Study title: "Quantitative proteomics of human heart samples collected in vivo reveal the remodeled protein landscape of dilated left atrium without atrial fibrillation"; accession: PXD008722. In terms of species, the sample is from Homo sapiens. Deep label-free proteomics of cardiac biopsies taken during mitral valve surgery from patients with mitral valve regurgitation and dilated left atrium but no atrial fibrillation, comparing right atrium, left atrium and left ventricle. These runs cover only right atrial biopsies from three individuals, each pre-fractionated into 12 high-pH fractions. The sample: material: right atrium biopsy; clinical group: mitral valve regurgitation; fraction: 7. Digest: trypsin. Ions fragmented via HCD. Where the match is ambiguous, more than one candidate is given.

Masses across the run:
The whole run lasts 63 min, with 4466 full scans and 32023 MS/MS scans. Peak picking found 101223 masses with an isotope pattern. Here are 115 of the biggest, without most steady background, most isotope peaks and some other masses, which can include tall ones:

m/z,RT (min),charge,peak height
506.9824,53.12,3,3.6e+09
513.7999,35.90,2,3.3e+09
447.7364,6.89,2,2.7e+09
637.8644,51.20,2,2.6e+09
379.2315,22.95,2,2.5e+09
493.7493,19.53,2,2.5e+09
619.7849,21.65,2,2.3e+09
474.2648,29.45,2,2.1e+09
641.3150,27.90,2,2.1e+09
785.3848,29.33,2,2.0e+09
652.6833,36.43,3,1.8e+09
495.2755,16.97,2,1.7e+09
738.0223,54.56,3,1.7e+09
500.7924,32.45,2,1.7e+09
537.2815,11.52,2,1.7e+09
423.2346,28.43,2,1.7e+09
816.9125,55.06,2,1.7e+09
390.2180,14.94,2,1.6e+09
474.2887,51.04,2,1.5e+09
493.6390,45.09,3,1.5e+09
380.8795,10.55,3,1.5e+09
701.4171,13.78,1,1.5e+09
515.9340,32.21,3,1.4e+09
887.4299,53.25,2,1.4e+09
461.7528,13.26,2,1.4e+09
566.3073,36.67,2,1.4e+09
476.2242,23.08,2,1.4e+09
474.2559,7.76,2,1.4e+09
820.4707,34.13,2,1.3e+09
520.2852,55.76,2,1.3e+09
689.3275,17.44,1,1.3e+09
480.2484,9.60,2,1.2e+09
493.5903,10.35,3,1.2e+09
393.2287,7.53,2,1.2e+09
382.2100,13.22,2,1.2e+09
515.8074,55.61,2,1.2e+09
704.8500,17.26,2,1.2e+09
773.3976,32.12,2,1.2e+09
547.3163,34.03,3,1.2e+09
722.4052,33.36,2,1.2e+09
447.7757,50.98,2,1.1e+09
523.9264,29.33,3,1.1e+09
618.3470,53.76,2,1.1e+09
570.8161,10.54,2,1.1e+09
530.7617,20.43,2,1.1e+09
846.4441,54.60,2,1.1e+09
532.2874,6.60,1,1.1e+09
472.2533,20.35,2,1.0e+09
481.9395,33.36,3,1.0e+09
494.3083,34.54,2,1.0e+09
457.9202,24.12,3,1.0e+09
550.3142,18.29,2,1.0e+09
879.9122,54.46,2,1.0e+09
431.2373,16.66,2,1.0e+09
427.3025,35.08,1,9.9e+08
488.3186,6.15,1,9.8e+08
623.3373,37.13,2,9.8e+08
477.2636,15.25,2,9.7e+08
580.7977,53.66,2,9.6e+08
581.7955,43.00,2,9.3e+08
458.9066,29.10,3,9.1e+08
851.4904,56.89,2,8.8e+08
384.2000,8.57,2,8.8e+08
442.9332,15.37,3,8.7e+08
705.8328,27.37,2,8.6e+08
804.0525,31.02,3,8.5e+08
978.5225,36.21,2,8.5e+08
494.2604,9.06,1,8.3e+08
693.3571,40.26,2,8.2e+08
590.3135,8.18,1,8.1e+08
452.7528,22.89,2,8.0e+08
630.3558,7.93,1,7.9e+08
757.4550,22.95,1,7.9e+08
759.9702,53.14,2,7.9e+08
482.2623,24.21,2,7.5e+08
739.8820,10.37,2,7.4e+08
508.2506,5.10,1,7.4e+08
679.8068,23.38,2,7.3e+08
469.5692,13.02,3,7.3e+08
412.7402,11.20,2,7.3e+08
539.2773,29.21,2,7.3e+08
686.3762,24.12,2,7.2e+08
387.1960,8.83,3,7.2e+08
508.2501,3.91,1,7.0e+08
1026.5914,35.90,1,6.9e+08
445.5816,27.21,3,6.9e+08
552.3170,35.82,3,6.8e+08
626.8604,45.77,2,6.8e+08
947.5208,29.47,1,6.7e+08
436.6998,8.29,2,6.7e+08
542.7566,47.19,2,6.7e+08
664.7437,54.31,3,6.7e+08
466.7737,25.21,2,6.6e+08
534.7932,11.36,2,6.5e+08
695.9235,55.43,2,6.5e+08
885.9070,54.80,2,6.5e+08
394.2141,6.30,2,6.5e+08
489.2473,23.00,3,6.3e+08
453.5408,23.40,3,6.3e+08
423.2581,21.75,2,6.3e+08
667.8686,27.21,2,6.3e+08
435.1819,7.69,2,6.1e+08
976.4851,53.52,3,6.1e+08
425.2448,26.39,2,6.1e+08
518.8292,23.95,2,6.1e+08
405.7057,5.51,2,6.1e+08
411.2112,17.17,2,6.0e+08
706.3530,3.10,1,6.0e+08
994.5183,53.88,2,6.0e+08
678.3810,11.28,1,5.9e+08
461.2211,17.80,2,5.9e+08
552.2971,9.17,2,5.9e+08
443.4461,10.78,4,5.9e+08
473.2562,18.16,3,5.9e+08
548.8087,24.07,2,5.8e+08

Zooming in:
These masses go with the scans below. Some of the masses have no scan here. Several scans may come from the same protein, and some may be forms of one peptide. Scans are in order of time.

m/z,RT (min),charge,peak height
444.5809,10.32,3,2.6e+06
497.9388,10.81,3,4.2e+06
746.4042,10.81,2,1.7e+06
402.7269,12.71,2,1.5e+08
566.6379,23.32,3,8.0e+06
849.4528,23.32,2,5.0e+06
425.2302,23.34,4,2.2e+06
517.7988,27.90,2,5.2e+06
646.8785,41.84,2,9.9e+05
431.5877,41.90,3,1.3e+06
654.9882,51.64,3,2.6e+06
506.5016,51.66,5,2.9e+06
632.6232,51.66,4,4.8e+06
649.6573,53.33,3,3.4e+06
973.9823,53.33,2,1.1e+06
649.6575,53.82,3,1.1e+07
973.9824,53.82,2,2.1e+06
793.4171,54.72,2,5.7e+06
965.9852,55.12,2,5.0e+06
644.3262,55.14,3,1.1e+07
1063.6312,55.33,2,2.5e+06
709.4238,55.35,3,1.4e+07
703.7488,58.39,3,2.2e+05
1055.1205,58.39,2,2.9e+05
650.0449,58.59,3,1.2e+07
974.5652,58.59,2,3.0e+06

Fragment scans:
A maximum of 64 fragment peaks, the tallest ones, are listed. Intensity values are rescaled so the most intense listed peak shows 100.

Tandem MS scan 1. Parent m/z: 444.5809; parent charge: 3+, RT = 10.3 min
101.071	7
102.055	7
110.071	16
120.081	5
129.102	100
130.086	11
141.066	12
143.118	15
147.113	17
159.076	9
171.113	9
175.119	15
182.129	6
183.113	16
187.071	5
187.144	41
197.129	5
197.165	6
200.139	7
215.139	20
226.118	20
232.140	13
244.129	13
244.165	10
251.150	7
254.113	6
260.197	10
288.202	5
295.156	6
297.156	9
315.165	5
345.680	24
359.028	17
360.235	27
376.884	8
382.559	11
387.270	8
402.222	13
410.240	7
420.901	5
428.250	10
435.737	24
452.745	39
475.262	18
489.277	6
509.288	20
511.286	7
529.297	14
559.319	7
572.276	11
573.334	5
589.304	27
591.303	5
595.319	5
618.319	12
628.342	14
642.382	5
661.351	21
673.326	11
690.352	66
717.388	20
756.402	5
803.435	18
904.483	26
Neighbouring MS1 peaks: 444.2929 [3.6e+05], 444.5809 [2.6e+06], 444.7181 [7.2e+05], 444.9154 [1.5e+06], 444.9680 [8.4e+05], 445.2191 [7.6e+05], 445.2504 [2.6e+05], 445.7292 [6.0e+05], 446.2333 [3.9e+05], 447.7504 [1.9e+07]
Identified fragments: 175.119: y1 +R, 232.140: y2 +G, 360.235: y3 +K, 475.262: y4 +D, 589.304: y5 +N, 295.156: y5++, 690.352: y6 +T, 345.680: y6++, 803.435: y7 +I, 402.222: y7++, 904.483: y8 +T, 452.745: y8++, 509.288: y9++ +I, 573.334: y10++ +K, 382.559: y10+++, 420.901: y11+++ +N(deam), 187.071: b2 +AN(deam), 315.165: b3 +K, 428.250: b4 +I, 529.297: b5 +T, 642.382: b6 +I, 572.276: y5-NH3, 673.326: y6-NH3, 297.156: b3-H2O, 410.240: b4-H2O, 511.286: b5-H2O, 159.076: a2, 187.144: int(IT-CO), 197.129: int(IT-H2O), 215.139: int(IT), 244.129: int(N(deam)K)
Putative peptide: AN(deam)KITITNDKGR (98%)

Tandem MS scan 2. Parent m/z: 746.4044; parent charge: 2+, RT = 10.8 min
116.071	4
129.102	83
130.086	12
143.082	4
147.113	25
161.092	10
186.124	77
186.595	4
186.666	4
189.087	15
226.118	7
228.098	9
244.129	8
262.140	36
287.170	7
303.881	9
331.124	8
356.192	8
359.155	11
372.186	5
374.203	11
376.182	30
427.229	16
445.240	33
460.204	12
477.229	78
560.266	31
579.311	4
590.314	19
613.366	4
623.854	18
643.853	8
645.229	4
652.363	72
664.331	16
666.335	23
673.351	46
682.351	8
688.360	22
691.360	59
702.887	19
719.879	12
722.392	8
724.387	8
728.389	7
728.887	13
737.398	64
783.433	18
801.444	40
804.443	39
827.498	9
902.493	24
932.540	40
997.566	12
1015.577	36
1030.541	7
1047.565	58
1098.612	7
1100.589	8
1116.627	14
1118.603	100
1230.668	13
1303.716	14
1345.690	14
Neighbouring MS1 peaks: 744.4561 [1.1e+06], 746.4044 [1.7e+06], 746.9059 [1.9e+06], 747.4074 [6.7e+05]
Identified fragments: 147.113: y1 +K, 262.140: y2 +D, 376.182: y3 +N, 477.229: y4 +T, 590.314: y5 +I, 691.360: y6 +T, 804.443: y7 +I, 932.540: y8 +K, 1047.565: y9 +N(deam), 1118.603: y10 +A, 623.854: y11++ +K, 1303.716: y12 +G, 652.363: y12++, 702.887: y13++ +T, 189.087: b2 +ST, 374.203: b4 +GK, 445.240: b5 +A, 560.266: b6 +N(deam), 688.360: b7 +K, 801.444: b8 +I, 902.493: b9 +T, 1015.577: b10 +I, 1116.627: b11 +T, 1230.668: b12 +N, 1345.690: b13 +D, 673.351: b13++, 129.102: y1-H2O, 130.086: y1-NH3, 244.129: y2-H2O, 359.155: y3-NH3, 460.204: y4-NH3, 1030.541: y9-NH3, 1100.589: y10-H2O, 643.853: y12-NH3++, 228.098: b3-H2O, 356.192: b4-H2O, 427.229: b5-H2O, 783.433: b8-H2O, 997.566: b10-H2O, 1098.612: b11-H2O, 161.092: a2, 737.398: precursor-H2O++, 186.124: int(GK), 287.170: int(TGK), 331.124: int(TND), 372.186: int(GKAN(deam))
Putative peptide: STGKAN(deam)KITITNDK (99%)

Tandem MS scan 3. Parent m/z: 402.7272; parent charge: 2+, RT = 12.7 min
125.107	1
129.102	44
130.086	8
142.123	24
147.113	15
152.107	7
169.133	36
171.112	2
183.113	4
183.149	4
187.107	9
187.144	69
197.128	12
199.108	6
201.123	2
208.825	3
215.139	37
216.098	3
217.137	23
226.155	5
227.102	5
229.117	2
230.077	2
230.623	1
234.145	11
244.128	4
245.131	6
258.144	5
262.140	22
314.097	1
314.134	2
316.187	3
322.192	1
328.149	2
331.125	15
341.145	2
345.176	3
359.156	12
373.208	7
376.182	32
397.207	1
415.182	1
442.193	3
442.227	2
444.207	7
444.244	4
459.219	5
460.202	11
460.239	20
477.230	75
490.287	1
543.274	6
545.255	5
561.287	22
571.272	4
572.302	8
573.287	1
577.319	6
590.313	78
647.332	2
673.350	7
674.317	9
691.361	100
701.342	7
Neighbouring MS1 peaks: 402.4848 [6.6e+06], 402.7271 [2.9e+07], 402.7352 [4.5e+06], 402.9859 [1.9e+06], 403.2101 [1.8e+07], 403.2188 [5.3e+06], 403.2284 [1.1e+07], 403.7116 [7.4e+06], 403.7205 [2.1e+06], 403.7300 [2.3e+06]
Identified fragments: 147.113: y1 +K, 262.140: y2 +D, 376.182: y3 +N, 477.230: y4 +T, 590.313: y5 +I, 691.361: y6 +T, 215.139: b2 +IT, 129.102: y1-H2O, 130.086: y1-NH3, 244.128: y2-H2O, 359.156: y3-NH3, 459.219: y4-H2O, 460.202: y4-NH3, 572.302: y5-H2O, 573.287: y5-NH3, 673.350: y6-H2O, 197.128: b2-H2O, 187.144: a2, 216.098: int(TN), 230.077: int(ND), 316.187: int(TIT), 331.125: int(TND), 444.207: int(ITND)
Putative peptide: ITITNDK (50%); or ITLTNDK (50%)

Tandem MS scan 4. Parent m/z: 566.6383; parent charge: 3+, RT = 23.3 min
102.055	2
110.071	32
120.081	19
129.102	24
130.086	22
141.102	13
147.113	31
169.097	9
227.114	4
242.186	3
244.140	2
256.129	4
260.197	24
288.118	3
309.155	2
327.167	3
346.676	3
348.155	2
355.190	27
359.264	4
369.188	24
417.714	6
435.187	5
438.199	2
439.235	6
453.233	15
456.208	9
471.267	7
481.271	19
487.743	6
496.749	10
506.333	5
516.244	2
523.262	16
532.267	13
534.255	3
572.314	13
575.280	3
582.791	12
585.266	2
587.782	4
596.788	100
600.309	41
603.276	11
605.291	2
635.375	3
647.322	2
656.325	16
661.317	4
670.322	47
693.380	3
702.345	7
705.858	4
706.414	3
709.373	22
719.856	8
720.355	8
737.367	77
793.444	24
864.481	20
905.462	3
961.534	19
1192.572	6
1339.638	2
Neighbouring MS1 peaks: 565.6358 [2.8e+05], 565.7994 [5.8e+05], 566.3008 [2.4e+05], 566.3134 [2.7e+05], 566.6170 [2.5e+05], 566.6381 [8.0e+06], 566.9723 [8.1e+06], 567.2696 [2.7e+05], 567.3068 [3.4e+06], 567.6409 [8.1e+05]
Identified fragments: 147.113: y1 +K, 260.197: y2 +L, 359.264: y3 +V, 506.333: y4 +F, 635.375: y5 +E, 706.414: y6 +A, 793.444: y7 +S, 864.481: y8 +A, 961.534: y9 +P, 481.271: y9++, 244.140: b2 +SR, 471.267: b4 +VQ, 600.309: b5 +E, 737.367: b6 +H, 369.188: b6++, 417.714: b7++ +P, 905.462: b8 +A, 453.233: b8++, 496.749: b9++ +S, 532.267: b10++ +A, 1192.572: b11 +E, 596.788: b11++, 1339.638: b12 +F, 670.322: b12++, 719.856: b13++ +V, 129.102: y1-H2O, 130.086: y1-NH3, 242.186: y2-H2O, 227.114: b2-NH3, 487.743: b9-H2O++, 523.262: b10-H2O++, 587.782: b11-H2O++, 661.317: b12-H2O++, 572.314: a5, 709.373: a6, 141.102: int(PA-CO), 169.097: int(PA), 256.129: int(PAS), 288.118: int(SAE), 327.167: int(PASA), 348.155: int(AEF), 435.187: int(SAEF), 456.208: int(PASAE), 603.276: int(PASAEF), 102.055: immonium E, 110.071: immonium H, 120.081: immonium F, 720.355: b13++ 13C
Putative peptide: SRVQEHPASAEFVLK (99%)

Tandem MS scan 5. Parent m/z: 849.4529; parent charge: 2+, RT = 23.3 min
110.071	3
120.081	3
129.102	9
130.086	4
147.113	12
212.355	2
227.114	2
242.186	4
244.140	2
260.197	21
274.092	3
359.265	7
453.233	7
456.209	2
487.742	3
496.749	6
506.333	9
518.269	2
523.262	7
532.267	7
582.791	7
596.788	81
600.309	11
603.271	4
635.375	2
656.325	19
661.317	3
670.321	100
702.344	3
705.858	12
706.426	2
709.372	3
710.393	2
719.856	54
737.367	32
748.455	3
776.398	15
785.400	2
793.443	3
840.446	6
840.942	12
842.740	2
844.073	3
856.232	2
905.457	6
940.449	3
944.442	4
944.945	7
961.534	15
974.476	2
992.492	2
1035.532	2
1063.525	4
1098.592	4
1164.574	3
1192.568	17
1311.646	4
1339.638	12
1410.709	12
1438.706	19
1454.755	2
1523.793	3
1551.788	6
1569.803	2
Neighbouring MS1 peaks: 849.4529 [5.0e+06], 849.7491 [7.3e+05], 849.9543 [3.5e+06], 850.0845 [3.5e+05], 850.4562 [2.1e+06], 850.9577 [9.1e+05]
Same neutral mass as scan 4, in a different charge state and at about the same time. Shared peaks include that scan's b13++, y1, y2, y3, y4, y5, y7 and y9.
Identified fragments: 147.113: y1 +K, 260.197: y2 +L, 359.265: y3 +V, 506.333: y4 +F, 635.375: y5 +E, 793.443: y7 +SA, 961.534: y9 +PA, 1098.592: y10 +H, 1454.755: y13 +VQE, 244.140: b2 +SR, 600.309: b5 +VQE, 737.367: b6 +H, 905.457: b8 +PA, 453.233: b8++, 992.492: b9 +S, 496.749: b9++, 1063.525: b10 +A, 532.267: b10++, 1192.568: b11 +E, 596.788: b11++, 1339.638: b12 +F, 670.321: b12++, 1438.706: b13 +V, 719.856: b13++, 1551.788: b14 +L, 776.398: b14++, 129.102: y1-H2O, 130.086: y1-NH3, 242.186: y2-H2O, 227.114: b2-NH3, 974.476: b9-H2O, 487.742: b9-H2O++, 523.262: b10-H2O++, 661.317: b12-H2O++, 709.372: a6, 1035.532: a10, 1164.574: a11, 1311.646: a12, 1410.709: a13, 1523.793: a14, 840.446: precursor-H2O++, 840.942: precursor-NH3++, 456.209: int(PASAE), 110.071: immonium H, 120.081: immonium F
Putative peptide: SRVQEHPASAEFVLK (99%)

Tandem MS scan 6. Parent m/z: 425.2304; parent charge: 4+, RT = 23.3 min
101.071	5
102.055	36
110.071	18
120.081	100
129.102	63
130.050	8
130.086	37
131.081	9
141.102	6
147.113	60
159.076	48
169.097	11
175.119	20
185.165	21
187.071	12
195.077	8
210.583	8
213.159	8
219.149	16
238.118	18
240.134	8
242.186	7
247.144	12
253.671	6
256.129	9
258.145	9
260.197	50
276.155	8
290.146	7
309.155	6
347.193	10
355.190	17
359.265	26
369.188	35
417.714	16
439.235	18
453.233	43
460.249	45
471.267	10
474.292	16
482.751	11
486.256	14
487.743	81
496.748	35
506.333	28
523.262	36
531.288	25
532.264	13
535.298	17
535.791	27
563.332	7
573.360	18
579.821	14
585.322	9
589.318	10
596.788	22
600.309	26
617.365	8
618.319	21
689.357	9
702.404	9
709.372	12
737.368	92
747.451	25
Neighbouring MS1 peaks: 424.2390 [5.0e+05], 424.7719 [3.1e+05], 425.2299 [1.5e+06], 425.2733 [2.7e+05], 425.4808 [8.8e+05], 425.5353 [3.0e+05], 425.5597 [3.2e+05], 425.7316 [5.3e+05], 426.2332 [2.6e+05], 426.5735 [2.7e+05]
The same neutral mass as scan 4, at another charge and at about the same time. Shared peaks include that scan's b8++, b9++, b10++, b11++, y1, y2, y3 and y4.
Identified fragments: 147.113: y1 +K, 260.197: y2 +L, 359.265: y3 +V, 506.333: y4 +F, 253.671: y4++, 471.267: b4, 600.309: b5 +E, 737.368: b6 +H, 369.188: b6++, 417.714: b7++ +P, 453.233: b8++ +A, 496.748: b9++ +S, 532.264: b10++ +A, 596.788: b11++ +E, 129.102: y1-H2O, 130.086: y1-NH3, 242.186: y2-H2O, 617.365: y5-H2O, 487.743: b9-H2O++, 523.262: b10-H2O++, 709.372: a6, 131.081: int(AS-CO), 141.102: int(PA-CO), 159.076: int(AS), 169.097: int(PA), 185.165: int(VL-CO), 213.159: int(VL), 219.149: int(FV-CO), 238.118: int(PAS-H2O), 247.144: int(FV), 256.129: int(PAS), 101.071: immonium Q, 102.055: immonium E, 110.071: immonium H, 120.081: immonium F
Putative peptide: SRVQEHPASAEFVLK (99%)

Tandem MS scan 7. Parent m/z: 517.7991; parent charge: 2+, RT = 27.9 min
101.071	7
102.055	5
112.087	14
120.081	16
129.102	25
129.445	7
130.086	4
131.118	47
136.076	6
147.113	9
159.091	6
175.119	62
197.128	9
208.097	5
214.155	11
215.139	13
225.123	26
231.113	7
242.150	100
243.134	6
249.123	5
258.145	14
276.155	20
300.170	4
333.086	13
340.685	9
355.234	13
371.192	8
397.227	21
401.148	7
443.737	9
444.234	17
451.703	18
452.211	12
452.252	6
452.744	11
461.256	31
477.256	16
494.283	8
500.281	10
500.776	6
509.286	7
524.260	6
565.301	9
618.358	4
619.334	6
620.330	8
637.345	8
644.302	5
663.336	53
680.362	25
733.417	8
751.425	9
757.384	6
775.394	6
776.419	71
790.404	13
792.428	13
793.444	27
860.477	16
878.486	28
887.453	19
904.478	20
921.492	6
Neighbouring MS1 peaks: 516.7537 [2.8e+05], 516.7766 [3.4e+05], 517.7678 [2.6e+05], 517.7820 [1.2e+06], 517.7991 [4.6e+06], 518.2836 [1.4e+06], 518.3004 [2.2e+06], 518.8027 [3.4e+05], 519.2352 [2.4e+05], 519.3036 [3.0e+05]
Identified fragments: 175.119: y1 +R, 494.283: y3 +YR, 680.362: y4 +W, 340.685: y4++, 793.444: y5 +I, 397.227: y5++, 461.256: y6++ +Q, 242.150: b2 +LQ, 355.234: b3 +I, 860.477: b6 +WYR, 477.256: y3-NH3, 663.336: y4-NH3, 776.419: y5-NH3, 904.478: y6-NH3, 452.744: y6-NH3++, 225.123: b2-NH3, 214.155: a2, 509.286: precursor-NH3++, 300.170: int(IW), 619.334: int(IWYR), 101.071: immonium Q, 112.087: immonium R-NH3, 136.076: immonium Y, 159.091: immonium W
Putative peptide: LQIWYRR (99%)

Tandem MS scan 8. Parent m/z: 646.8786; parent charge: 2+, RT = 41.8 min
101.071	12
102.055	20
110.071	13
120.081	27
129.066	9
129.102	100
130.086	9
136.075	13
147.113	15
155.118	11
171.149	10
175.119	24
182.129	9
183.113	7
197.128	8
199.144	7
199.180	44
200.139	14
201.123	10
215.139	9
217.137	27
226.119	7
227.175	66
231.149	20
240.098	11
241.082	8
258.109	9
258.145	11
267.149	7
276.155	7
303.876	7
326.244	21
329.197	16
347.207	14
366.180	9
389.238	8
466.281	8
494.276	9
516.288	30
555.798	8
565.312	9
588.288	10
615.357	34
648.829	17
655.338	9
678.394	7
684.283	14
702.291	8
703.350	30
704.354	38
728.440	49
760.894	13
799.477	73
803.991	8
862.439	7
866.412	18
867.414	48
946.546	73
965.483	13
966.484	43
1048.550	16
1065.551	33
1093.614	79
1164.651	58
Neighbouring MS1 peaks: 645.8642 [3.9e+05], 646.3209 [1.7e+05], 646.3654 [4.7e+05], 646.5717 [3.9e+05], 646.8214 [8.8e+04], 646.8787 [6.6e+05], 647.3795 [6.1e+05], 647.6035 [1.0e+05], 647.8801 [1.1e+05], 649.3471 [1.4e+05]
Identified fragments: 175.119: y1 +R, 516.288: y5, 615.357: y6 +V, 728.440: y7 +L, 799.477: y8 +A, 946.546: y9 +F, 1093.614: y10 +F, 1164.651: y11 +A, 200.139: b2 +KA, 347.207: b3 +F, 494.276: b4 +F, 565.312: b5 +A, 678.394: b6 +L, 389.238: b7++ +V, 182.129: b2-H2O, 183.113: b2-NH3, 329.197: b3-H2O, 466.281: a4, 366.180: int(AFF), 120.081: immonium F
Putative peptide: KAFFALVANGVR (99%)

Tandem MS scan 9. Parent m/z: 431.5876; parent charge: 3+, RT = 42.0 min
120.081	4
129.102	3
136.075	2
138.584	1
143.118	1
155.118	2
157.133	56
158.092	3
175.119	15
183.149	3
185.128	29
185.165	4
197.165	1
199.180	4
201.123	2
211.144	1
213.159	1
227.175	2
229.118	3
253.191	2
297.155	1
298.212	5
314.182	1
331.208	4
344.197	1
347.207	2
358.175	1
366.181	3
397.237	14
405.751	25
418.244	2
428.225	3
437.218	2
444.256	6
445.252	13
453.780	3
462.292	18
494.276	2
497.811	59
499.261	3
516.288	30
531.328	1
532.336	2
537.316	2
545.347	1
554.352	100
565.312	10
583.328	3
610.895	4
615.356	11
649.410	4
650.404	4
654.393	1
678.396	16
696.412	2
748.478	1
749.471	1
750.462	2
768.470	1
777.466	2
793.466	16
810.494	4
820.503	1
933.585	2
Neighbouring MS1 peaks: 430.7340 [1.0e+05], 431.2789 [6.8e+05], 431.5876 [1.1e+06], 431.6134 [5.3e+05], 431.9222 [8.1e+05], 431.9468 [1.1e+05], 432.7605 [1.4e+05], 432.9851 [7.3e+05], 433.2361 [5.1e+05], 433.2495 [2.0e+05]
Same neutral mass as scan 8, in a different charge state and at about the same time. Shared peaks include that scan's b3, b4, b5, b6, y1, y5 and y6.
Identified fragments: 175.119: y1 +R, 331.208: y3 +GV, 445.252: y4 +N, 516.288: y5 +A, 615.356: y6 +V, 347.207: b3 +KAF, 494.276: b4 +F, 565.312: b5 +A, 678.396: b6 +L, 777.466: b7 +V, 158.092: y1-NH3, 314.182: y3-NH3, 428.225: y4-NH3, 499.261: y5-NH3, 537.316: a5, 650.404: a6, 749.471: a7, 366.181: int(AFF), 437.218: int(AFFA), 120.081: immonium F
Putative peptide: KAFFALVANGVR (99%)

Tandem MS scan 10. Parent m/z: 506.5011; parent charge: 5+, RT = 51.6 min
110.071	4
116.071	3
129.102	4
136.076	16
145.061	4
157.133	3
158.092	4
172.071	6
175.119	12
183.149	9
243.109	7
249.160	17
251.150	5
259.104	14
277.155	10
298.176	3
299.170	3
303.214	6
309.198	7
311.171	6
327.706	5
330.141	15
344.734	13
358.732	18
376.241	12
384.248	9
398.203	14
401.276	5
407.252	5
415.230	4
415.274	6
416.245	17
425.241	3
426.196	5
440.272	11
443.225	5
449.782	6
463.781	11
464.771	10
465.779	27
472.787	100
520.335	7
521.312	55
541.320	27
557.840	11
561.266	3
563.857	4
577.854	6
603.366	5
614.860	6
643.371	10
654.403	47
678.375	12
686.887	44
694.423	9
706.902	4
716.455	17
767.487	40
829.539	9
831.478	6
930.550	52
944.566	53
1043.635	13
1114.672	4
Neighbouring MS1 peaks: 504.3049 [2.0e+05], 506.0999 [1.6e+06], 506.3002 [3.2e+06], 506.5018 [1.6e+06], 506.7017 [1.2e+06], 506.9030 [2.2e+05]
Identified fragments: 175.119: y1 +R, 303.214: y2 +K, 440.272: y3 +H, 541.320: y4 +T, 654.403: y5 +L, 327.706: y5++, 767.487: y6 +I, 384.248: y6++, 930.550: y7 +Y, 465.779: y7++, 1043.635: y8 +L, 1114.672: y9 +A, 557.840: y9++, 614.860: y10++ +N, 643.371: y11++ +G, 686.887: y12++ +S, 251.150: b2 +IH, 407.252: b3 +R, 520.335: b4 +L, 309.198: b5++ +P, 716.455: b6 +V, 358.732: b6++, 829.539: b7 +I, 415.274: b7++, 944.566: b8 +D, 472.787: b8++, 521.312: b9++ +P, 577.854: b10++ +I, 706.902: b13++ +SGN, 158.092: y1-NH3, 678.375: y12-NH3++, 463.781: b8-H2O++, 145.061: int(SG), 172.071: int(GN), 243.109: int(GNA), 249.160: int(LY-CO), 259.104: int(SGN), 277.155: int(LY), 298.176: int(PIS), 299.170: int(NAL), 330.141: int(SGNA), 425.241: int(PVID), 110.071: immonium H, 136.076: immonium Y
Putative peptide: IHRLPVIDPISGNALYILTHKR picked at isotope +2 (99%)

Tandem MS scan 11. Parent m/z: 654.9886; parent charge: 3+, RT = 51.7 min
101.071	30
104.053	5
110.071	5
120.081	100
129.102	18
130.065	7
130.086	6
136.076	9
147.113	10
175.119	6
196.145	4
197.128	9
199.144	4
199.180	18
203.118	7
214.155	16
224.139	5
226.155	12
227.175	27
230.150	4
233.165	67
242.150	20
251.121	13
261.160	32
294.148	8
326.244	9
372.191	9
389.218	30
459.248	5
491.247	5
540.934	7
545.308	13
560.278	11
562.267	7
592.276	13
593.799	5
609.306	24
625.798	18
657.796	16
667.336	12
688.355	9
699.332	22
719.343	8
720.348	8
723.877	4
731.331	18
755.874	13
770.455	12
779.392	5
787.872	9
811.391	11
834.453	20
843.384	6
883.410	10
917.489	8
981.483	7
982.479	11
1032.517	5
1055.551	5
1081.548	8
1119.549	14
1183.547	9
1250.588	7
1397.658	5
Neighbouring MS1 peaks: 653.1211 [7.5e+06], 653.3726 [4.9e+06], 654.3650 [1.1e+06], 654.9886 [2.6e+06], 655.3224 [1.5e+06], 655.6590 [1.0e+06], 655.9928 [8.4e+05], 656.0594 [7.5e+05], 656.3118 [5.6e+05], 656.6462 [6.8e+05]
Identified fragments: 147.113: y1 +K, 294.148: y2 +M(ox), 609.306: y5 +PAF, 834.453: y7 +PK, 981.483: y8 +M(ox), 491.247: y8++, 1183.547: y10 +SD, 592.276: y10++, 657.796: y11++ +M, 731.331: y12++ +F, 787.872: y13++ +L, 261.160: b2 +FL, 389.218: b3 +Q, 129.102: y1-H2O, 130.086: y1-NH3, 230.150: y2-CH4SO, 545.308: y5-CH4SO, 770.455: y7-CH4SO, 917.489: y8-CH4SO, 459.248: y8-CH4SO++, 1032.517: y9-CH4SO, 1119.549: y10-CH4SO, 560.278: y10-CH4SO++, 1250.588: y11-CH4SO, 625.798: y11-CH4SO++, 1397.658: y12-CH4SO, 699.332: y12-CH4SO++, 755.874: y13-CH4SO++, 843.384: y14-NH3++, 372.191: b3-NH3, 233.165: a2, 214.155: int(LQ-CO), 226.155: int(PK), 242.150: int(LQ), 101.071: immonium Q, 104.053: immonium M, 120.081: immonium F
Putative peptide: FLQLFMSDM(ox)PKPAFM(ox)K (99%)

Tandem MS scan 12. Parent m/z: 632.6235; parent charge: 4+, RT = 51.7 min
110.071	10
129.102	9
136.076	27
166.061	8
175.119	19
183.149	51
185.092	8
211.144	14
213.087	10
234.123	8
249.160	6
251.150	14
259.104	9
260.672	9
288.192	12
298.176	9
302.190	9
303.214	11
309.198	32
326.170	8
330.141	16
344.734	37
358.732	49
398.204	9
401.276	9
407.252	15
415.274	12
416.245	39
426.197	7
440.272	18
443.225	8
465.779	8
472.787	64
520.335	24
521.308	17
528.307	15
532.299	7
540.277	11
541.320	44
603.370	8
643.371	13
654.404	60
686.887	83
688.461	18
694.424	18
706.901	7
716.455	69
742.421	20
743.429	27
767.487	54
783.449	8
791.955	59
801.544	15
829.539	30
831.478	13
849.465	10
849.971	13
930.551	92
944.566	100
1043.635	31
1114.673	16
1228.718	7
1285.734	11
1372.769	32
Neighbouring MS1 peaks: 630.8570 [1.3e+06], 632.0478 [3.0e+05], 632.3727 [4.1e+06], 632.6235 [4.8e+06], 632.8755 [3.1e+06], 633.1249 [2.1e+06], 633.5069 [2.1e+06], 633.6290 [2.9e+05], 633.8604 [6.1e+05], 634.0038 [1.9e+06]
Identified fragments: 175.119: y1 +R, 303.214: y2 +K, 440.272: y3 +H, 541.320: y4 +T, 654.404: y5 +L, 767.487: y6 +I, 930.551: y7 +Y, 465.779: y7++, 1043.635: y8 +L, 1114.673: y9 +A, 1228.718: y10 +N, 1285.734: y11 +G, 643.371: y11++, 1372.769: y12 +S, 686.887: y12++, 743.429: y13++ +I, 791.955: y14++ +P, 528.307: y14+++, 849.465: y15++ +D, 251.150: b2 +IH, 407.252: b3 +R, 520.335: b4 +L, 260.672: b4++, 309.198: b5++ +P, 716.455: b6 +V, 358.732: b6++, 829.539: b7 +I, 415.274: b7++, 944.566: b8 +D, 472.787: b8++, 521.308: b9++ +P, 706.901: b13++, 742.421: b14++ +A, 783.449: y14-NH3++, 688.461: a6, 801.544: a7, 183.149: int(LP-CO), 185.092: int(DP-CO), 211.144: int(LP), 213.087: int(DP), 259.104: int(SGN), 298.176: int(PIS), 326.170: int(IDP), 330.141: int(SGNA), 540.277: int(PISGNA), 110.071: immonium H, 136.076: immonium Y, 849.971: y15++ 13C
Putative peptide: IHRLPVIDPISGNALYILTHKR picked at isotope +1 (99%)

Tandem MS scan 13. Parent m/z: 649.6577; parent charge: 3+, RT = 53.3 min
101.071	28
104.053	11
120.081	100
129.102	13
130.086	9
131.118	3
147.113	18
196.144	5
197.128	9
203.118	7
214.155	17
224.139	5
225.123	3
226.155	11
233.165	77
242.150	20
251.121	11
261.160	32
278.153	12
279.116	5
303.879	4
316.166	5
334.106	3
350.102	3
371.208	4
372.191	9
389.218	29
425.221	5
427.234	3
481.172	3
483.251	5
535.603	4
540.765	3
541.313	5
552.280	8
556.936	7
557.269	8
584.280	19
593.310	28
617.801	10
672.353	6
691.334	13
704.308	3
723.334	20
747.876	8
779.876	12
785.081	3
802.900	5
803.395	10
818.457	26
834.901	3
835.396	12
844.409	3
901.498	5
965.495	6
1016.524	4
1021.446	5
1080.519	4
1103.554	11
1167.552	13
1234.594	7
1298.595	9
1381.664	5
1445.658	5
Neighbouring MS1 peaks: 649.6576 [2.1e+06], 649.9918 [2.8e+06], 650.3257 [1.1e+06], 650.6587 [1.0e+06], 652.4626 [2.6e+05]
Relative to scan 11, this peptide measures about 15.99 Da lighter. Recurring here: that scan's b2, b3 and y1. Shifted by that mass, divided by the ion's charge: scan 11's y2 to 278.153, y5 to 593.310, y7 to 818.457, y8 to 965.495, y8++ to 483.251.
Identified fragments: 147.113: y1 +K, 278.153: y2 +M, 425.221: y3 +F, 593.310: y5 +PA, 818.457: y7 +PK, 965.495: y8 +M(ox), 483.251: y8++, 1080.519: y9 +D, 540.765: y9++, 1167.552: y10 +S, 584.280: y10++, 1298.595: y11 +M, 1445.658: y12 +F, 723.334: y12++, 779.876: y13++ +L, 261.160: b2 +FL, 389.218: b3 +Q, 129.102: y1-H2O, 130.086: y1-NH3, 901.498: y8-CH4SO, 1016.524: y9-CH4SO, 1103.554: y10-CH4SO, 552.280: y10-CH4SO++, 1234.594: y11-CH4SO, 1381.664: y12-CH4SO, 691.334: y12-CH4SO++, 747.876: y13-CH4SO++, 834.901: y14-H2O++, 371.208: b3-H2O, 372.191: b3-NH3, 233.165: a2, 214.155: int(LQ-CO), 226.155: int(PK), 242.150: int(LQ), 251.121: int(FM-CO), 279.116: int(FM), 316.166: int(PAF), 334.106: int(MSD), 350.102: int(SDM(ox)), 481.172: int(FMSD), 541.313: int(PKPAF), 672.353: int(PKPAFM), 101.071: immonium Q, 104.053: immonium M, 120.081: immonium F
Putative peptide: FLQLFMSDM(ox)PKPAFMK (99%)

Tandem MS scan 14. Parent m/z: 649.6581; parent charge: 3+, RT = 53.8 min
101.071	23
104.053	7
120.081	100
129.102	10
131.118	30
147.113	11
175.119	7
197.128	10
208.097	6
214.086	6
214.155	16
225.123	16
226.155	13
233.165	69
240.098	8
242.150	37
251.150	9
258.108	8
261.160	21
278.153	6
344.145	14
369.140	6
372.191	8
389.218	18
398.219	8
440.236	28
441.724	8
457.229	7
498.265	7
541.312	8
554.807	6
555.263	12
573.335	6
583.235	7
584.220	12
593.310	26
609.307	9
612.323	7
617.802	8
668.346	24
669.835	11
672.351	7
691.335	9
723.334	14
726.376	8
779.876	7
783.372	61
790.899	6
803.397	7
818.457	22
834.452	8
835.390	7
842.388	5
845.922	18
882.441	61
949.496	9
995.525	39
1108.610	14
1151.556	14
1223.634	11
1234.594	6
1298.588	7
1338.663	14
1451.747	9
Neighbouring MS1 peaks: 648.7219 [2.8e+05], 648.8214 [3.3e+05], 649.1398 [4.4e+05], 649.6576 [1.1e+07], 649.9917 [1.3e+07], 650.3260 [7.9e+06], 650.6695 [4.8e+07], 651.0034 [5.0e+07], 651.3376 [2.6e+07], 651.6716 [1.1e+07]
Same precursor as scan 13. A modification may sit on another residue here, which would move the fragments between the two sites. The peaks in common include that scan's b3, y1, y2, y5, y7, y11, y12++ and y13++.
Identified fragments: 147.113: y1 +K, 278.153: y2 +M, 593.310: y5 +PAF, 818.457: y7 +PK, 949.496: y8 +M, 1151.556: y10 +SD, 1298.588: y11 +M(ox), 723.334: y12++ +F, 779.876: y13++ +L, 261.160: b2 +FL, 389.218: b3 +Q, 129.102: y1-H2O, 1234.594: y11-CH4SO, 691.335: y12-CH4SO++, 835.390: y14-NH3++, 372.191: b3-NH3, 233.165: a2, 541.312: int(PKPAF), 672.351: int(PKPAFM), 101.071: immonium Q, 104.053: immonium M, 120.081: immonium F
Putative peptide: FLQLFM(ox)SDMPKPAFMK (99%)

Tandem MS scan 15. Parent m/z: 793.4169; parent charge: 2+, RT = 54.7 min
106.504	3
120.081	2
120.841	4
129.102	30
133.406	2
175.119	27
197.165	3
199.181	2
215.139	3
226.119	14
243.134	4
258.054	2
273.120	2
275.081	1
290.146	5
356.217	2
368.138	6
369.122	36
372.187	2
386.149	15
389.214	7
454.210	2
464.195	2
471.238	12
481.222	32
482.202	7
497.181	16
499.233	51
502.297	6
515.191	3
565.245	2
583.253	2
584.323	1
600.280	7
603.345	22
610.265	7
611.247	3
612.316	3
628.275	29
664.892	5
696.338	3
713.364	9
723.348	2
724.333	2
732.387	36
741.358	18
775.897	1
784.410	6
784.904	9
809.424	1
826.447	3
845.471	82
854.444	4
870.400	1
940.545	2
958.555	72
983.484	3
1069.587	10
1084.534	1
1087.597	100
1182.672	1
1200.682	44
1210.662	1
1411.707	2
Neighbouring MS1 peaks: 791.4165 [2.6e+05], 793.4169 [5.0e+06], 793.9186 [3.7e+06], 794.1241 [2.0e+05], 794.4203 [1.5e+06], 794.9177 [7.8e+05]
Identified fragments: 175.119: y1 +R, 290.146: y2 +D, 389.214: y3 +V, 502.297: y4 +I, 603.345: y5 +T, 732.387: y6 +E, 845.471: y7 +L, 958.555: y8 +I, 1087.597: y9 +E, 1200.682: y10 +L, 664.892: y11++ +K, 258.054: b2 +C(cam)N(-nh3), 386.149: b3 +K, 499.233: b4 +L, 628.275: b5 +E, 741.358: b6 +I, 854.444: b7 +L, 983.484: b8 +E, 1084.534: b9 +T, 1411.707: b12 +IVD, 273.120: y2-NH3, 372.187: y3-NH3, 940.545: y8-H2O, 1069.587: y9-H2O, 1182.672: y10-H2O, 368.138: b3-H2O, 369.122: b3-NH3, 481.222: b4-H2O, 482.202: b4-NH3, 610.265: b5-H2O, 611.247: b5-NH3, 723.348: b6-H2O, 724.333: b6-NH3, 471.238: a4, 600.280: a5, 713.364: a6, 826.447: a7, 784.410: precursor-H2O++, 784.904: precursor-NH3++, 215.139: int(TI), 226.119: int(N(-nh3)K), 243.134: int(LE), 356.217: int(LEI)
Putative peptide: C(cam)N(-nh3)KLEILETIVDR (75%)

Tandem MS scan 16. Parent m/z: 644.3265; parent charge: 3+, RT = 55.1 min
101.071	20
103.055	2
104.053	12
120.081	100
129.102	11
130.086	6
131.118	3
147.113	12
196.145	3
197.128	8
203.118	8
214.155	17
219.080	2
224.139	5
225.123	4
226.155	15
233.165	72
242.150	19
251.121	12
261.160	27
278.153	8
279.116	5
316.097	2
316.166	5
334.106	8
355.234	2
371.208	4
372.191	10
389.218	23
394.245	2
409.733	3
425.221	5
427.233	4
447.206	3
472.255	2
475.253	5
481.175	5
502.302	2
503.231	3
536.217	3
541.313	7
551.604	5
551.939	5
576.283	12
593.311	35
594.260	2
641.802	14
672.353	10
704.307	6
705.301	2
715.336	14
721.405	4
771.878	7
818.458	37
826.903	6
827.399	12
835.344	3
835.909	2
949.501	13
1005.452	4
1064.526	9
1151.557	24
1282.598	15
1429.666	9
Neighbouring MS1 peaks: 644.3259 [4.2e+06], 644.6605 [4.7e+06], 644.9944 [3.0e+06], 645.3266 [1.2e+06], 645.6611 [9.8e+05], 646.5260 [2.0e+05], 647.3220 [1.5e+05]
Relative to scan 13, this peptide measures about 15.99 Da lighter. The peaks in common include scan 13's b2, b3, y1, y2, y3, y5 and y7. Moved by the same mass, divided by the ion's charge: scan 13's y8 to 949.501, y8++ to 475.253, y9 to 1064.526, y10 to 1151.557, y10++ to 576.283.
Identified fragments: 147.113: y1 +K, 278.153: y2 +M, 425.221: y3 +F, 593.311: y5 +PA, 721.405: y6 +K, 818.458: y7 +P, 409.733: y7++, 949.501: y8 +M, 475.253: y8++, 1064.526: y9 +D, 1151.557: y10 +S, 576.283: y10++, 1282.598: y11 +M, 641.802: y11++, 1429.666: y12 +F, 715.336: y12++, 771.878: y13++ +L, 835.909: y14++ +Q, 261.160: b2 +FL, 389.218: b3 +Q, 502.302: b4 +L, 129.102: y1-H2O, 130.086: y1-NH3, 826.903: y14-H2O++, 371.208: b3-H2O, 372.191: b3-NH3, 233.165: a2, 214.155: int(LQ-CO), 219.080: int(MS), 226.155: int(PK), 242.150: int(LQ), 251.121: int(FM-CO), 279.116: int(FM), 316.097: int(MSD-H2O), 316.166: int(PAF), 334.106: int(MSD), 355.234: int(LQL), 394.245: int(PKPA), 447.206: int(PAFM), 481.175: int(FMSD), 541.313: int(PKPAF), 672.353: int(PKPAFM), 101.071: immonium Q, 104.053: immonium M, 120.081: immonium F
Putative peptide: FLQLFMSDMPKPAFMK (99%)

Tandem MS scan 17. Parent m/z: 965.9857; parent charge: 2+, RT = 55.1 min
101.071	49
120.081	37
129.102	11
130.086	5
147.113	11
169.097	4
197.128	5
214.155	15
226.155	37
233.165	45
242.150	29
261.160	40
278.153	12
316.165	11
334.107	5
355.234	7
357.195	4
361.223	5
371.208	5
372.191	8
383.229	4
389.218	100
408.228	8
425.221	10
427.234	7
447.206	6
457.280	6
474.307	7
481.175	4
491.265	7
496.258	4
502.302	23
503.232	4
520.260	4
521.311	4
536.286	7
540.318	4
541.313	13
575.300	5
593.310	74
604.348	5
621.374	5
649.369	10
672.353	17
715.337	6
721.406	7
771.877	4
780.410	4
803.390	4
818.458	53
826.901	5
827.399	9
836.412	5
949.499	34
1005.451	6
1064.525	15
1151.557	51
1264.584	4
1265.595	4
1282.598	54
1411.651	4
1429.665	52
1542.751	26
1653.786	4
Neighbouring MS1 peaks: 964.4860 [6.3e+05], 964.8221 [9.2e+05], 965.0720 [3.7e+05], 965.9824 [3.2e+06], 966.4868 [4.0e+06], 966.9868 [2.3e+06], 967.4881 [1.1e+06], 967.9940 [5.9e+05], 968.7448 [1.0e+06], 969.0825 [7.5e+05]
Same neutral mass as scan 16, in a different charge state and at about the same time. The peaks in common include that scan's y7, y8, y9, y10, y11, y12, y12++ and y13++.
Identified fragments: 147.113: y1 +K, 278.153: y2 +M, 425.221: y3 +F, 496.258: y4 +A, 593.310: y5 +P, 721.406: y6 +K, 818.458: y7 +P, 949.499: y8 +M, 1064.525: y9 +D, 1151.557: y10 +S, 1282.598: y11 +M, 1429.665: y12 +F, 715.337: y12++, 1542.751: y13 +L, 771.877: y13++, 261.160: b2 +FL, 389.218: b3 +Q, 502.302: b4 +L, 649.369: b5 +F, 780.410: b6 +M, 129.102: y1-H2O, 130.086: y1-NH3, 1264.584: y11-H2O, 1411.651: y12-H2O, 826.901: y14-H2O++, 371.208: b3-H2O, 372.191: b3-NH3, 233.165: a2, 361.223: a3, 474.307: a4, 621.374: a5, 169.097: int(PA), 214.155: int(LQ-CO), 226.155: int(PK), 242.150: int(LQ), 316.165: int(PAF), 334.107: int(MSD), 355.234: int(LQL), 357.195: int(MPK), 447.206: int(PAFM), 481.175: int(FMSD), 520.260: int(QLFM), 541.313: int(PKPAF), 672.353: int(PKPAFM), 101.071: immonium Q, 120.081: immonium F, 1265.595: y11-H2O 13C
Putative peptide: FLQLFMSDMPKPAFMK (99%)

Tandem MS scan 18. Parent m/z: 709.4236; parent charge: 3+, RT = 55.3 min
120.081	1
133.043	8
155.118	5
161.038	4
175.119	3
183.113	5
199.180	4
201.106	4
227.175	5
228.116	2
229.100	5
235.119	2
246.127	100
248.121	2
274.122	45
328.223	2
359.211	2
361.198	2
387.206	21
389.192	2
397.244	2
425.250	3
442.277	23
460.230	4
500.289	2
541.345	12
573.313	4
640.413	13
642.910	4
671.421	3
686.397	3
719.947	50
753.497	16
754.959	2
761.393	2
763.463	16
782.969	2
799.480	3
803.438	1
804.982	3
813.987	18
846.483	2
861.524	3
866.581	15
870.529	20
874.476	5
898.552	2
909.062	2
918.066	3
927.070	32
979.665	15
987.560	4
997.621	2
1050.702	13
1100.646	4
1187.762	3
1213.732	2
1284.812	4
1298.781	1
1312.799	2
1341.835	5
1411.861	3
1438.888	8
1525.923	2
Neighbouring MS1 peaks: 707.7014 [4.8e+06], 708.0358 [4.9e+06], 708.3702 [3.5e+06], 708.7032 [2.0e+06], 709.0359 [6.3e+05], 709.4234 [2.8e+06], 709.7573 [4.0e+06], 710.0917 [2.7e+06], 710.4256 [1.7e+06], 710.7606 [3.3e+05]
Identified fragments: 175.119: y1 +R, 442.277: y4 +PLG, 541.345: y5 +V, 640.413: y6 +V, 753.497: y7 +L, 866.581: y8 +L, 979.665: y9 +L, 1050.702: y10 +A, 1187.762: y11 +H, 1284.812: y12 +P, 642.910: y12++, 1341.835: y13 +G, 671.421: y13++, 1438.888: y14 +P, 719.947: y14++, 1525.923: y15 +S, 763.463: y15++, 813.987: y16++ +T, 870.529: y17++ +L, 927.070: y18++ +L, 274.122: b2 +C(cam)I, 387.206: b3 +L, 500.289: b4 +L, 425.250: y4-NH3, 804.982: y16-H2O++, 861.524: y17-H2O++, 918.066: y18-H2O++, 133.043: a1, 246.127: a2, 359.211: a3, 199.180: int(IL-CO), 227.175: int(IL), 235.119: int(PH), 328.223: int(LLT), 389.192: int(PGPH), 460.230: int(PGPHA), 573.313: int(PGPHAL)
Putative peptide: C(cam)ILLTSPGPHALLLVVPLGR (99%)

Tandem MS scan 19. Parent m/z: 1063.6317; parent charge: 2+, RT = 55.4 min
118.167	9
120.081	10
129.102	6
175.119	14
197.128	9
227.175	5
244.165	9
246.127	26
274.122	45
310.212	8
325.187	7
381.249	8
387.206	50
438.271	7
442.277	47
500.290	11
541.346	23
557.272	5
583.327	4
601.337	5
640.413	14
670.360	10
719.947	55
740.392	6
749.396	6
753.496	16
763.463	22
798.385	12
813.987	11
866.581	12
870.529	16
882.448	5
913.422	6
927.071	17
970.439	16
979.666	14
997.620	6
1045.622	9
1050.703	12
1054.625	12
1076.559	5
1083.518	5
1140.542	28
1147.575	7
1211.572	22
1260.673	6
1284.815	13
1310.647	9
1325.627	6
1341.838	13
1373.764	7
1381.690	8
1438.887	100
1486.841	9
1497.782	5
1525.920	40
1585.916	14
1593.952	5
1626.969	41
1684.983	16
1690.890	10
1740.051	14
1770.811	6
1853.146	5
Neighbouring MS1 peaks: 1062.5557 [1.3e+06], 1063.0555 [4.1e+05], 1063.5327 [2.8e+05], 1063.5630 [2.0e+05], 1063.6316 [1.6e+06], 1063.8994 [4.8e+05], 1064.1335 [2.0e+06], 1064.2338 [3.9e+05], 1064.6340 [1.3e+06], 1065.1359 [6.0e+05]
Same neutral mass as scan 18, at another charge and at about the same time. Shared peaks include that scan's y13, y14, y14++, y15, y15++, y16++, y17++ and y18++.
Identified fragments: 175.119: y1 +R, 442.277: y4 +PLG, 541.346: y5 +V, 640.413: y6 +V, 753.496: y7 +L, 866.581: y8 +L, 979.666: y9 +L, 1050.703: y10 +A, 1284.815: y12 +PH, 1341.838: y13 +G, 1438.887: y14 +P, 719.947: y14++, 1525.920: y15 +S, 763.463: y15++, 1626.969: y16 +T, 813.987: y16++, 1740.051: y17 +L, 870.529: y17++, 1853.146: y18 +L, 927.071: y18++, 274.122: b2 +C(cam)I, 387.206: b3 +L, 500.290: b4 +L, 601.337: b5 +T, 1076.559: b10, 1260.673: b12 +AL, 1373.764: b13 +L, 1486.841: b14 +L, 1585.916: b15 +V, 1684.983: b16 +V, 583.327: b5-H2O, 670.360: b6-H2O, 246.127: a2, 1054.625: precursor-H2O++, 197.128: int(VP), 227.175: int(IL), 310.212: int(VPL)
Putative peptide: C(cam)ILLTSPGPHALLLVVPLGR (99%)

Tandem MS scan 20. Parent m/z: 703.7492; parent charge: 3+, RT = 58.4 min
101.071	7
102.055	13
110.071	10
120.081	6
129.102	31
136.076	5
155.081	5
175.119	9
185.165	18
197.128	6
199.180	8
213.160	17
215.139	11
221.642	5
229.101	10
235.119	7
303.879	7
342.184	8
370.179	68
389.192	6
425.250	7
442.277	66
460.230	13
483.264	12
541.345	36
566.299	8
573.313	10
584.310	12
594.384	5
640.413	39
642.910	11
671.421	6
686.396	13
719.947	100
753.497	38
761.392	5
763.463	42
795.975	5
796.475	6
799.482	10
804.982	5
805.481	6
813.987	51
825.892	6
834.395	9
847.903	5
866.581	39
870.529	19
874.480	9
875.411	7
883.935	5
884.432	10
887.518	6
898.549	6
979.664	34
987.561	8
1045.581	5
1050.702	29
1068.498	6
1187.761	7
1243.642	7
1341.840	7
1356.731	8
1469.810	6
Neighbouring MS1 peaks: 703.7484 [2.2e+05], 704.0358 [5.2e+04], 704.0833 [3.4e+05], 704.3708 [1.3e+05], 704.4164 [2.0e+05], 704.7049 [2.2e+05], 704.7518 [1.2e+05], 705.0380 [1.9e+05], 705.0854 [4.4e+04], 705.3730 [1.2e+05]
Against scan 19, this peptide measures about 17.02 Da lighter. Recurring here: scan 19's y8, y9, y10, y13, y14++, y15++, y16++ and y17++. Shifted by that mass: that scan's b3 to 370.179, b4 to 483.264, b5 to 584.310, b12 to 1243.642, b13 to 1356.731.
Identified fragments: 175.119: y1 +R, 442.277: y4 +PLG, 221.642: y4++, 541.345: y5 +V, 640.413: y6 +V, 753.497: y7 +L, 866.581: y8 +L, 979.664: y9 +L, 1050.702: y10 +A, 1187.761: y11 +H, 594.384: y11++, 642.910: y12++ +P, 1341.840: y13 +G, 671.421: y13++, 719.947: y14++ +P, 763.463: y15++ +S, 813.987: y16++ +T, 870.529: y17++ +L, 370.179: b3 +C(pyrocam)IL, 483.264: b4 +L, 584.310: b5 +T, 1243.642: b12, 1356.731: b13 +L, 1469.810: b14 +L, 425.250: y4-NH3, 804.982: y16-H2O++, 805.481: y16-NH3++, 566.299: b5-H2O, 229.101: a2, 342.184: a3, 155.081: int(PG), 185.165: int(LV-CO), 197.128: int(VP), 213.160: int(LV), 215.139: int(LT), 235.119: int(PH), 389.192: int(PGPH), 460.230: int(PGPHA), 573.313: int(PGPHAL), 110.071: immonium H
Putative peptide: C(pyrocam)ILLTSPGPHALLLVVPLGR (70%)

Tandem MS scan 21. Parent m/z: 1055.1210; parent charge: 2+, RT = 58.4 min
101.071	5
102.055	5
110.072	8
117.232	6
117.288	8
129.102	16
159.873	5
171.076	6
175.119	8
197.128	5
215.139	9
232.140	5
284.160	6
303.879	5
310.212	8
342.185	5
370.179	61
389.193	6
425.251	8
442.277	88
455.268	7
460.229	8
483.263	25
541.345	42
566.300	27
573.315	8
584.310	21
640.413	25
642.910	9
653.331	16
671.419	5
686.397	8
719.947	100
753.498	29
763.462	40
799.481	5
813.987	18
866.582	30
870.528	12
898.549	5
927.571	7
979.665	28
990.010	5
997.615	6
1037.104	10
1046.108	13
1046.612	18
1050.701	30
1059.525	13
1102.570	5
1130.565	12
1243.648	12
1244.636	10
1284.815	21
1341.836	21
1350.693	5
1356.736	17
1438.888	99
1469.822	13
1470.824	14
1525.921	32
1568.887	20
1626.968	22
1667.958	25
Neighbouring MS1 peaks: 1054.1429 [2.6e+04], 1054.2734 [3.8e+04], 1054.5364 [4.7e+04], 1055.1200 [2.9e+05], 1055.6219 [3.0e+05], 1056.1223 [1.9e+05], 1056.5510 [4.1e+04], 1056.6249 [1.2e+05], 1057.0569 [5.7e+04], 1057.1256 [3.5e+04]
Against scan 19, the neutral mass is about 17.02 Da lighter. The peaks in common include that scan's y13, y14, y14++, y15, y15++, y16, y16++ and y17++. Moved by the same mass: that scan's b3 to 370.179, b4 to 483.263, b5 to 584.310, b10 to 1059.525, b12 to 1243.648.
Identified fragments: 175.119: y1 +R, 232.140: y2 +G, 442.277: y4 +PL, 541.345: y5 +V, 640.413: y6 +V, 753.498: y7 +L, 866.582: y8 +L, 979.665: y9 +L, 1050.701: y10 +A, 1284.815: y12 +PH, 642.910: y12++, 1341.836: y13 +G, 671.419: y13++, 1438.888: y14 +P, 719.947: y14++, 1525.921: y15 +S, 763.462: y15++, 1626.968: y16 +T, 813.987: y16++, 870.528: y17++ +L, 370.179: b3 +C(pyrocam)IL, 483.263: b4 +L, 584.310: b5 +T, 1059.525: b10, 1130.565: b11 +A, 1243.648: b12 +L, 1356.736: b13 +L, 1469.822: b14 +L, 1568.887: b15 +V, 1667.958: b16 +V, 425.251: y4-NH3, 566.300: b5-H2O, 653.331: b6-H2O, 342.185: a3, 455.268: a4, 1102.570: a11, 1046.108: precursor-H2O++, 197.128: int(VP), 215.139: int(LT), 310.212: int(VPL), 389.193: int(PGPH), 460.229: int(PGPHA), 573.315: int(PGPHAL), 110.072: immonium H, 1046.612: precursor-H2O++ 13C, 1470.824: b14 13C
Putative peptide: C(pyrocam)ILLTSPGPHALLLVVPLGR (70%)

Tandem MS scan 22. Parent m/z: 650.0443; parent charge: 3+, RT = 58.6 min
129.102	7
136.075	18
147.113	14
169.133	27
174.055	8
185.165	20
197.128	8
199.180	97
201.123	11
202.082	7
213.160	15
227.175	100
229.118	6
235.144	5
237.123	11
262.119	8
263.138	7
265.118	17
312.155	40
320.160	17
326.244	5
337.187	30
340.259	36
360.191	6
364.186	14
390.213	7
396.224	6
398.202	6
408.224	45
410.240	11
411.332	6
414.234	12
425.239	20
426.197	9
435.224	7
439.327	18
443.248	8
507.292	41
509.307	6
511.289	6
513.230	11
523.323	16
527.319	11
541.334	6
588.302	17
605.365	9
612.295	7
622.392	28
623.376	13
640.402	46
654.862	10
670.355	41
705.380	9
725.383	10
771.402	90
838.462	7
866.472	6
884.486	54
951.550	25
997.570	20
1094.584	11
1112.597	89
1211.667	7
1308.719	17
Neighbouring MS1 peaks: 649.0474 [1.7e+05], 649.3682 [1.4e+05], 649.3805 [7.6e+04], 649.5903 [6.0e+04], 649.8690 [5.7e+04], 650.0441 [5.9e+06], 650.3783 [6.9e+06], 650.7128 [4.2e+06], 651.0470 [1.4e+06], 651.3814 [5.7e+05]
Identified fragments: 147.113: y1 +K, 337.187: y2 +W(kyn), 408.224: y3 +A, 507.292: y4 +V, 670.355: y5 +Y, 771.402: y6 +T, 884.486: y7 +L, 997.570: y8 +I, 1112.597: y9 +D, 1211.667: y10 +V, 1308.719: y11 +P, 654.862: y11++, 227.175: b2 +LL, 340.259: b3 +I, 439.327: b4 +V, 640.402: b6 +SN, 951.550: b9 +PVD, 129.102: y1-H2O, 320.160: y2-NH3, 390.213: y3-H2O, 866.472: y7-H2O, 1094.584: y9-H2O, 622.392: b6-H2O, 623.376: b6-NH3, 199.180: a2, 411.332: a4, 169.133: int(PV-CO), 185.165: int(IV-CO), 197.128: int(PV), 201.123: int(DI-CO), 202.082: int(SN), 213.160: int(IV), 229.118: int(DI), 235.144: int(YV-CO), 237.123: int(TY-CO), 262.119: int(AW(kyn)), 263.138: int(YV), 265.118: int(TY), 312.155: int(PVD), 326.244: int(LIV), 364.186: int(TYV), 398.202: int(VSNP), 414.234: int(IVSN), 425.239: int(PVDI), 426.197: int(NPVD), 435.224: int(TYVA), 443.248: int(DILT), 136.075: immonium Y
Putative peptide: LLIVSNPVDILTYVAW(kyn)K (85%)

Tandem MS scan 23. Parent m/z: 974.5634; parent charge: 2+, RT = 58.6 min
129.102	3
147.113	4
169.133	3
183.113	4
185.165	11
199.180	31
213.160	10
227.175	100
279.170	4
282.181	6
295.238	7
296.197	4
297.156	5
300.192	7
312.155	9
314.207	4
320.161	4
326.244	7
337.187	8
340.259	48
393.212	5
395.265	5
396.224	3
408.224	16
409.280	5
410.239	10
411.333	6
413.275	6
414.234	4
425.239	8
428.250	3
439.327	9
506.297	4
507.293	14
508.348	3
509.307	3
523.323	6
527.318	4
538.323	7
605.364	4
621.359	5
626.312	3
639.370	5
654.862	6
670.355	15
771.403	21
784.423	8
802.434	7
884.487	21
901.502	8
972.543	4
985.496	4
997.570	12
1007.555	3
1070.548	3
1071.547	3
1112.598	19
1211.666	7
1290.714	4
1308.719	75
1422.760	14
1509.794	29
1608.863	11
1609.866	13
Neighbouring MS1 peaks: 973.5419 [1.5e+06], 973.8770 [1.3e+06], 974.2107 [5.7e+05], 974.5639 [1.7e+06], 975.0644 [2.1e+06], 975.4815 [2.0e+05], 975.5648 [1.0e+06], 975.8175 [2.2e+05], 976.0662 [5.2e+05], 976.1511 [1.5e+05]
The same neutral mass as scan 22, at another charge and at about the same time. Recurring here: that scan's y5, y6, y7, y8, y9, y10, y11 and y11++.
Identified fragments: 147.113: y1 +K, 337.187: y2 +W(kyn), 408.224: y3 +A, 507.293: y4 +V, 670.355: y5 +Y, 771.403: y6 +T, 884.487: y7 +L, 997.570: y8 +I, 1112.598: y9 +D, 1211.666: y10 +V, 1308.719: y11 +P, 654.862: y11++, 1422.760: y12 +N, 1509.794: y13 +S, 1608.863: y14 +V, 227.175: b2 +LL, 340.259: b3 +I, 439.327: b4 +V, 129.102: y1-H2O, 320.161: y2-NH3, 1290.714: y11-H2O, 508.348: b5-H2O, 199.180: a2, 411.333: a4, 185.165: int(IV-CO), 213.160: int(IV), 282.181: int(IVS-H2O), 300.192: int(IVS), 312.155: int(PVD), 326.244: int(LIV), 413.275: int(LIVS), 414.234: int(IVSN), 425.239: int(PVDI), 538.323: int(PVDIL), 639.370: int(PVDILT), 1609.866: y14 13C
Putative peptide: LLIVSNPVDILTYVAW(kyn)K (85%)

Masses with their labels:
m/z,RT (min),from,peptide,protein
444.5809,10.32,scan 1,AN(deam)KITITNDKGR,HSPA1A (or a close relative)
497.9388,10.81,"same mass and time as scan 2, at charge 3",STGKAN(deam)KITITNDK,HSPA1A (or a close relative)
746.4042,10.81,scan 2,STGKAN(deam)KITITNDK,HSPA1A (or a close relative)
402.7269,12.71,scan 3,ITITNDK (I or L uncertain),HSPA1A (or a close relative)
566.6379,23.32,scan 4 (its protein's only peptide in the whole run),SRVQEHPASAEFVLK,COQ3 (rests on one peptide)
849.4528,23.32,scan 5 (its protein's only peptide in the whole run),SRVQEHPASAEFVLK,COQ3 (rests on one peptide)
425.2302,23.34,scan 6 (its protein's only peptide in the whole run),SRVQEHPASAEFVLK,COQ3 (rests on one peptide)
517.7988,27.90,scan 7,LQIWYRR,NDUFS7
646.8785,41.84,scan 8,KAFFALVANGVR,PRKAG2 (or a close relative)
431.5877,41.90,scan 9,KAFFALVANGVR,PRKAG2 (or a close relative)
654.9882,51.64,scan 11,FLQLFMSDM(ox)PKPAFM(ox)K,PRKAG2
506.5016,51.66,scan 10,IHRLPVIDPISGNALYILTHKR picked at isotope +2,PRKAG2
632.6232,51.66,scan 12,IHRLPVIDPISGNALYILTHKR picked at isotope +1,PRKAG2
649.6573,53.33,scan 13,FLQLFMSDM(ox)PKPAFMK,PRKAG2
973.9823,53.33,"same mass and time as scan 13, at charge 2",FLQLFMSDM(ox)PKPAFMK,PRKAG2
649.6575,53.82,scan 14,FLQLFM(ox)SDMPKPAFMK,PRKAG2
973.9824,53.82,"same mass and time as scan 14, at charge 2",FLQLFM(ox)SDMPKPAFMK,PRKAG2
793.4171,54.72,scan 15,C(cam)N(-nh3)KLEILETIVDR (uncertain),"PRKAG2, if the peptide is right"
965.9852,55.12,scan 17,FLQLFMSDMPKPAFMK,PRKAG2
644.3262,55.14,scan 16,FLQLFMSDMPKPAFMK,PRKAG2
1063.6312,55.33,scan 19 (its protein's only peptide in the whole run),C(cam)ILLTSPGPHALLLVVPLGR,GIMAP4 (rests on one peptide)
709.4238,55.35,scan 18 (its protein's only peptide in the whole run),C(cam)ILLTSPGPHALLLVVPLGR,GIMAP4 (rests on one peptide)
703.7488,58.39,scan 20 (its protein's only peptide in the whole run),C(pyrocam)ILLTSPGPHALLLVVPLGR (uncertain),"GIMAP4, if the peptide is right (rests on one peptide)"
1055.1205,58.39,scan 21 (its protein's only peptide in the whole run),C(pyrocam)ILLTSPGPHALLLVVPLGR (uncertain),"GIMAP4, if the peptide is right (rests on one peptide)"
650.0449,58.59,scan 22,LLIVSNPVDILTYVAW(kyn)K,LDHA (or a close relative)
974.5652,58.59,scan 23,LLIVSNPVDILTYVAW(kyn)K,LDHA (or a close relative)

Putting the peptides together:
- Scans 1, 2 and 3: 3 peptides of Heat shock 70 kDa protein 1A (HSPA1A, P0DMV8). These scans cover residues 494-509 of its 641 residues. Each could also come from a close relative.
- Scans 8, 9, 10, 11, 12, 13, 14, 16 and 17: 3 peptides of 5'-AMP-activated protein kinase subunit gamma-2 (PRKAG2, Q9UGJ0). These scans cover residues 291-302, 382-403 and 407-422 of its 569 residues. 1 of the peptides could also come from a close relative. Scan 15 may belong here too.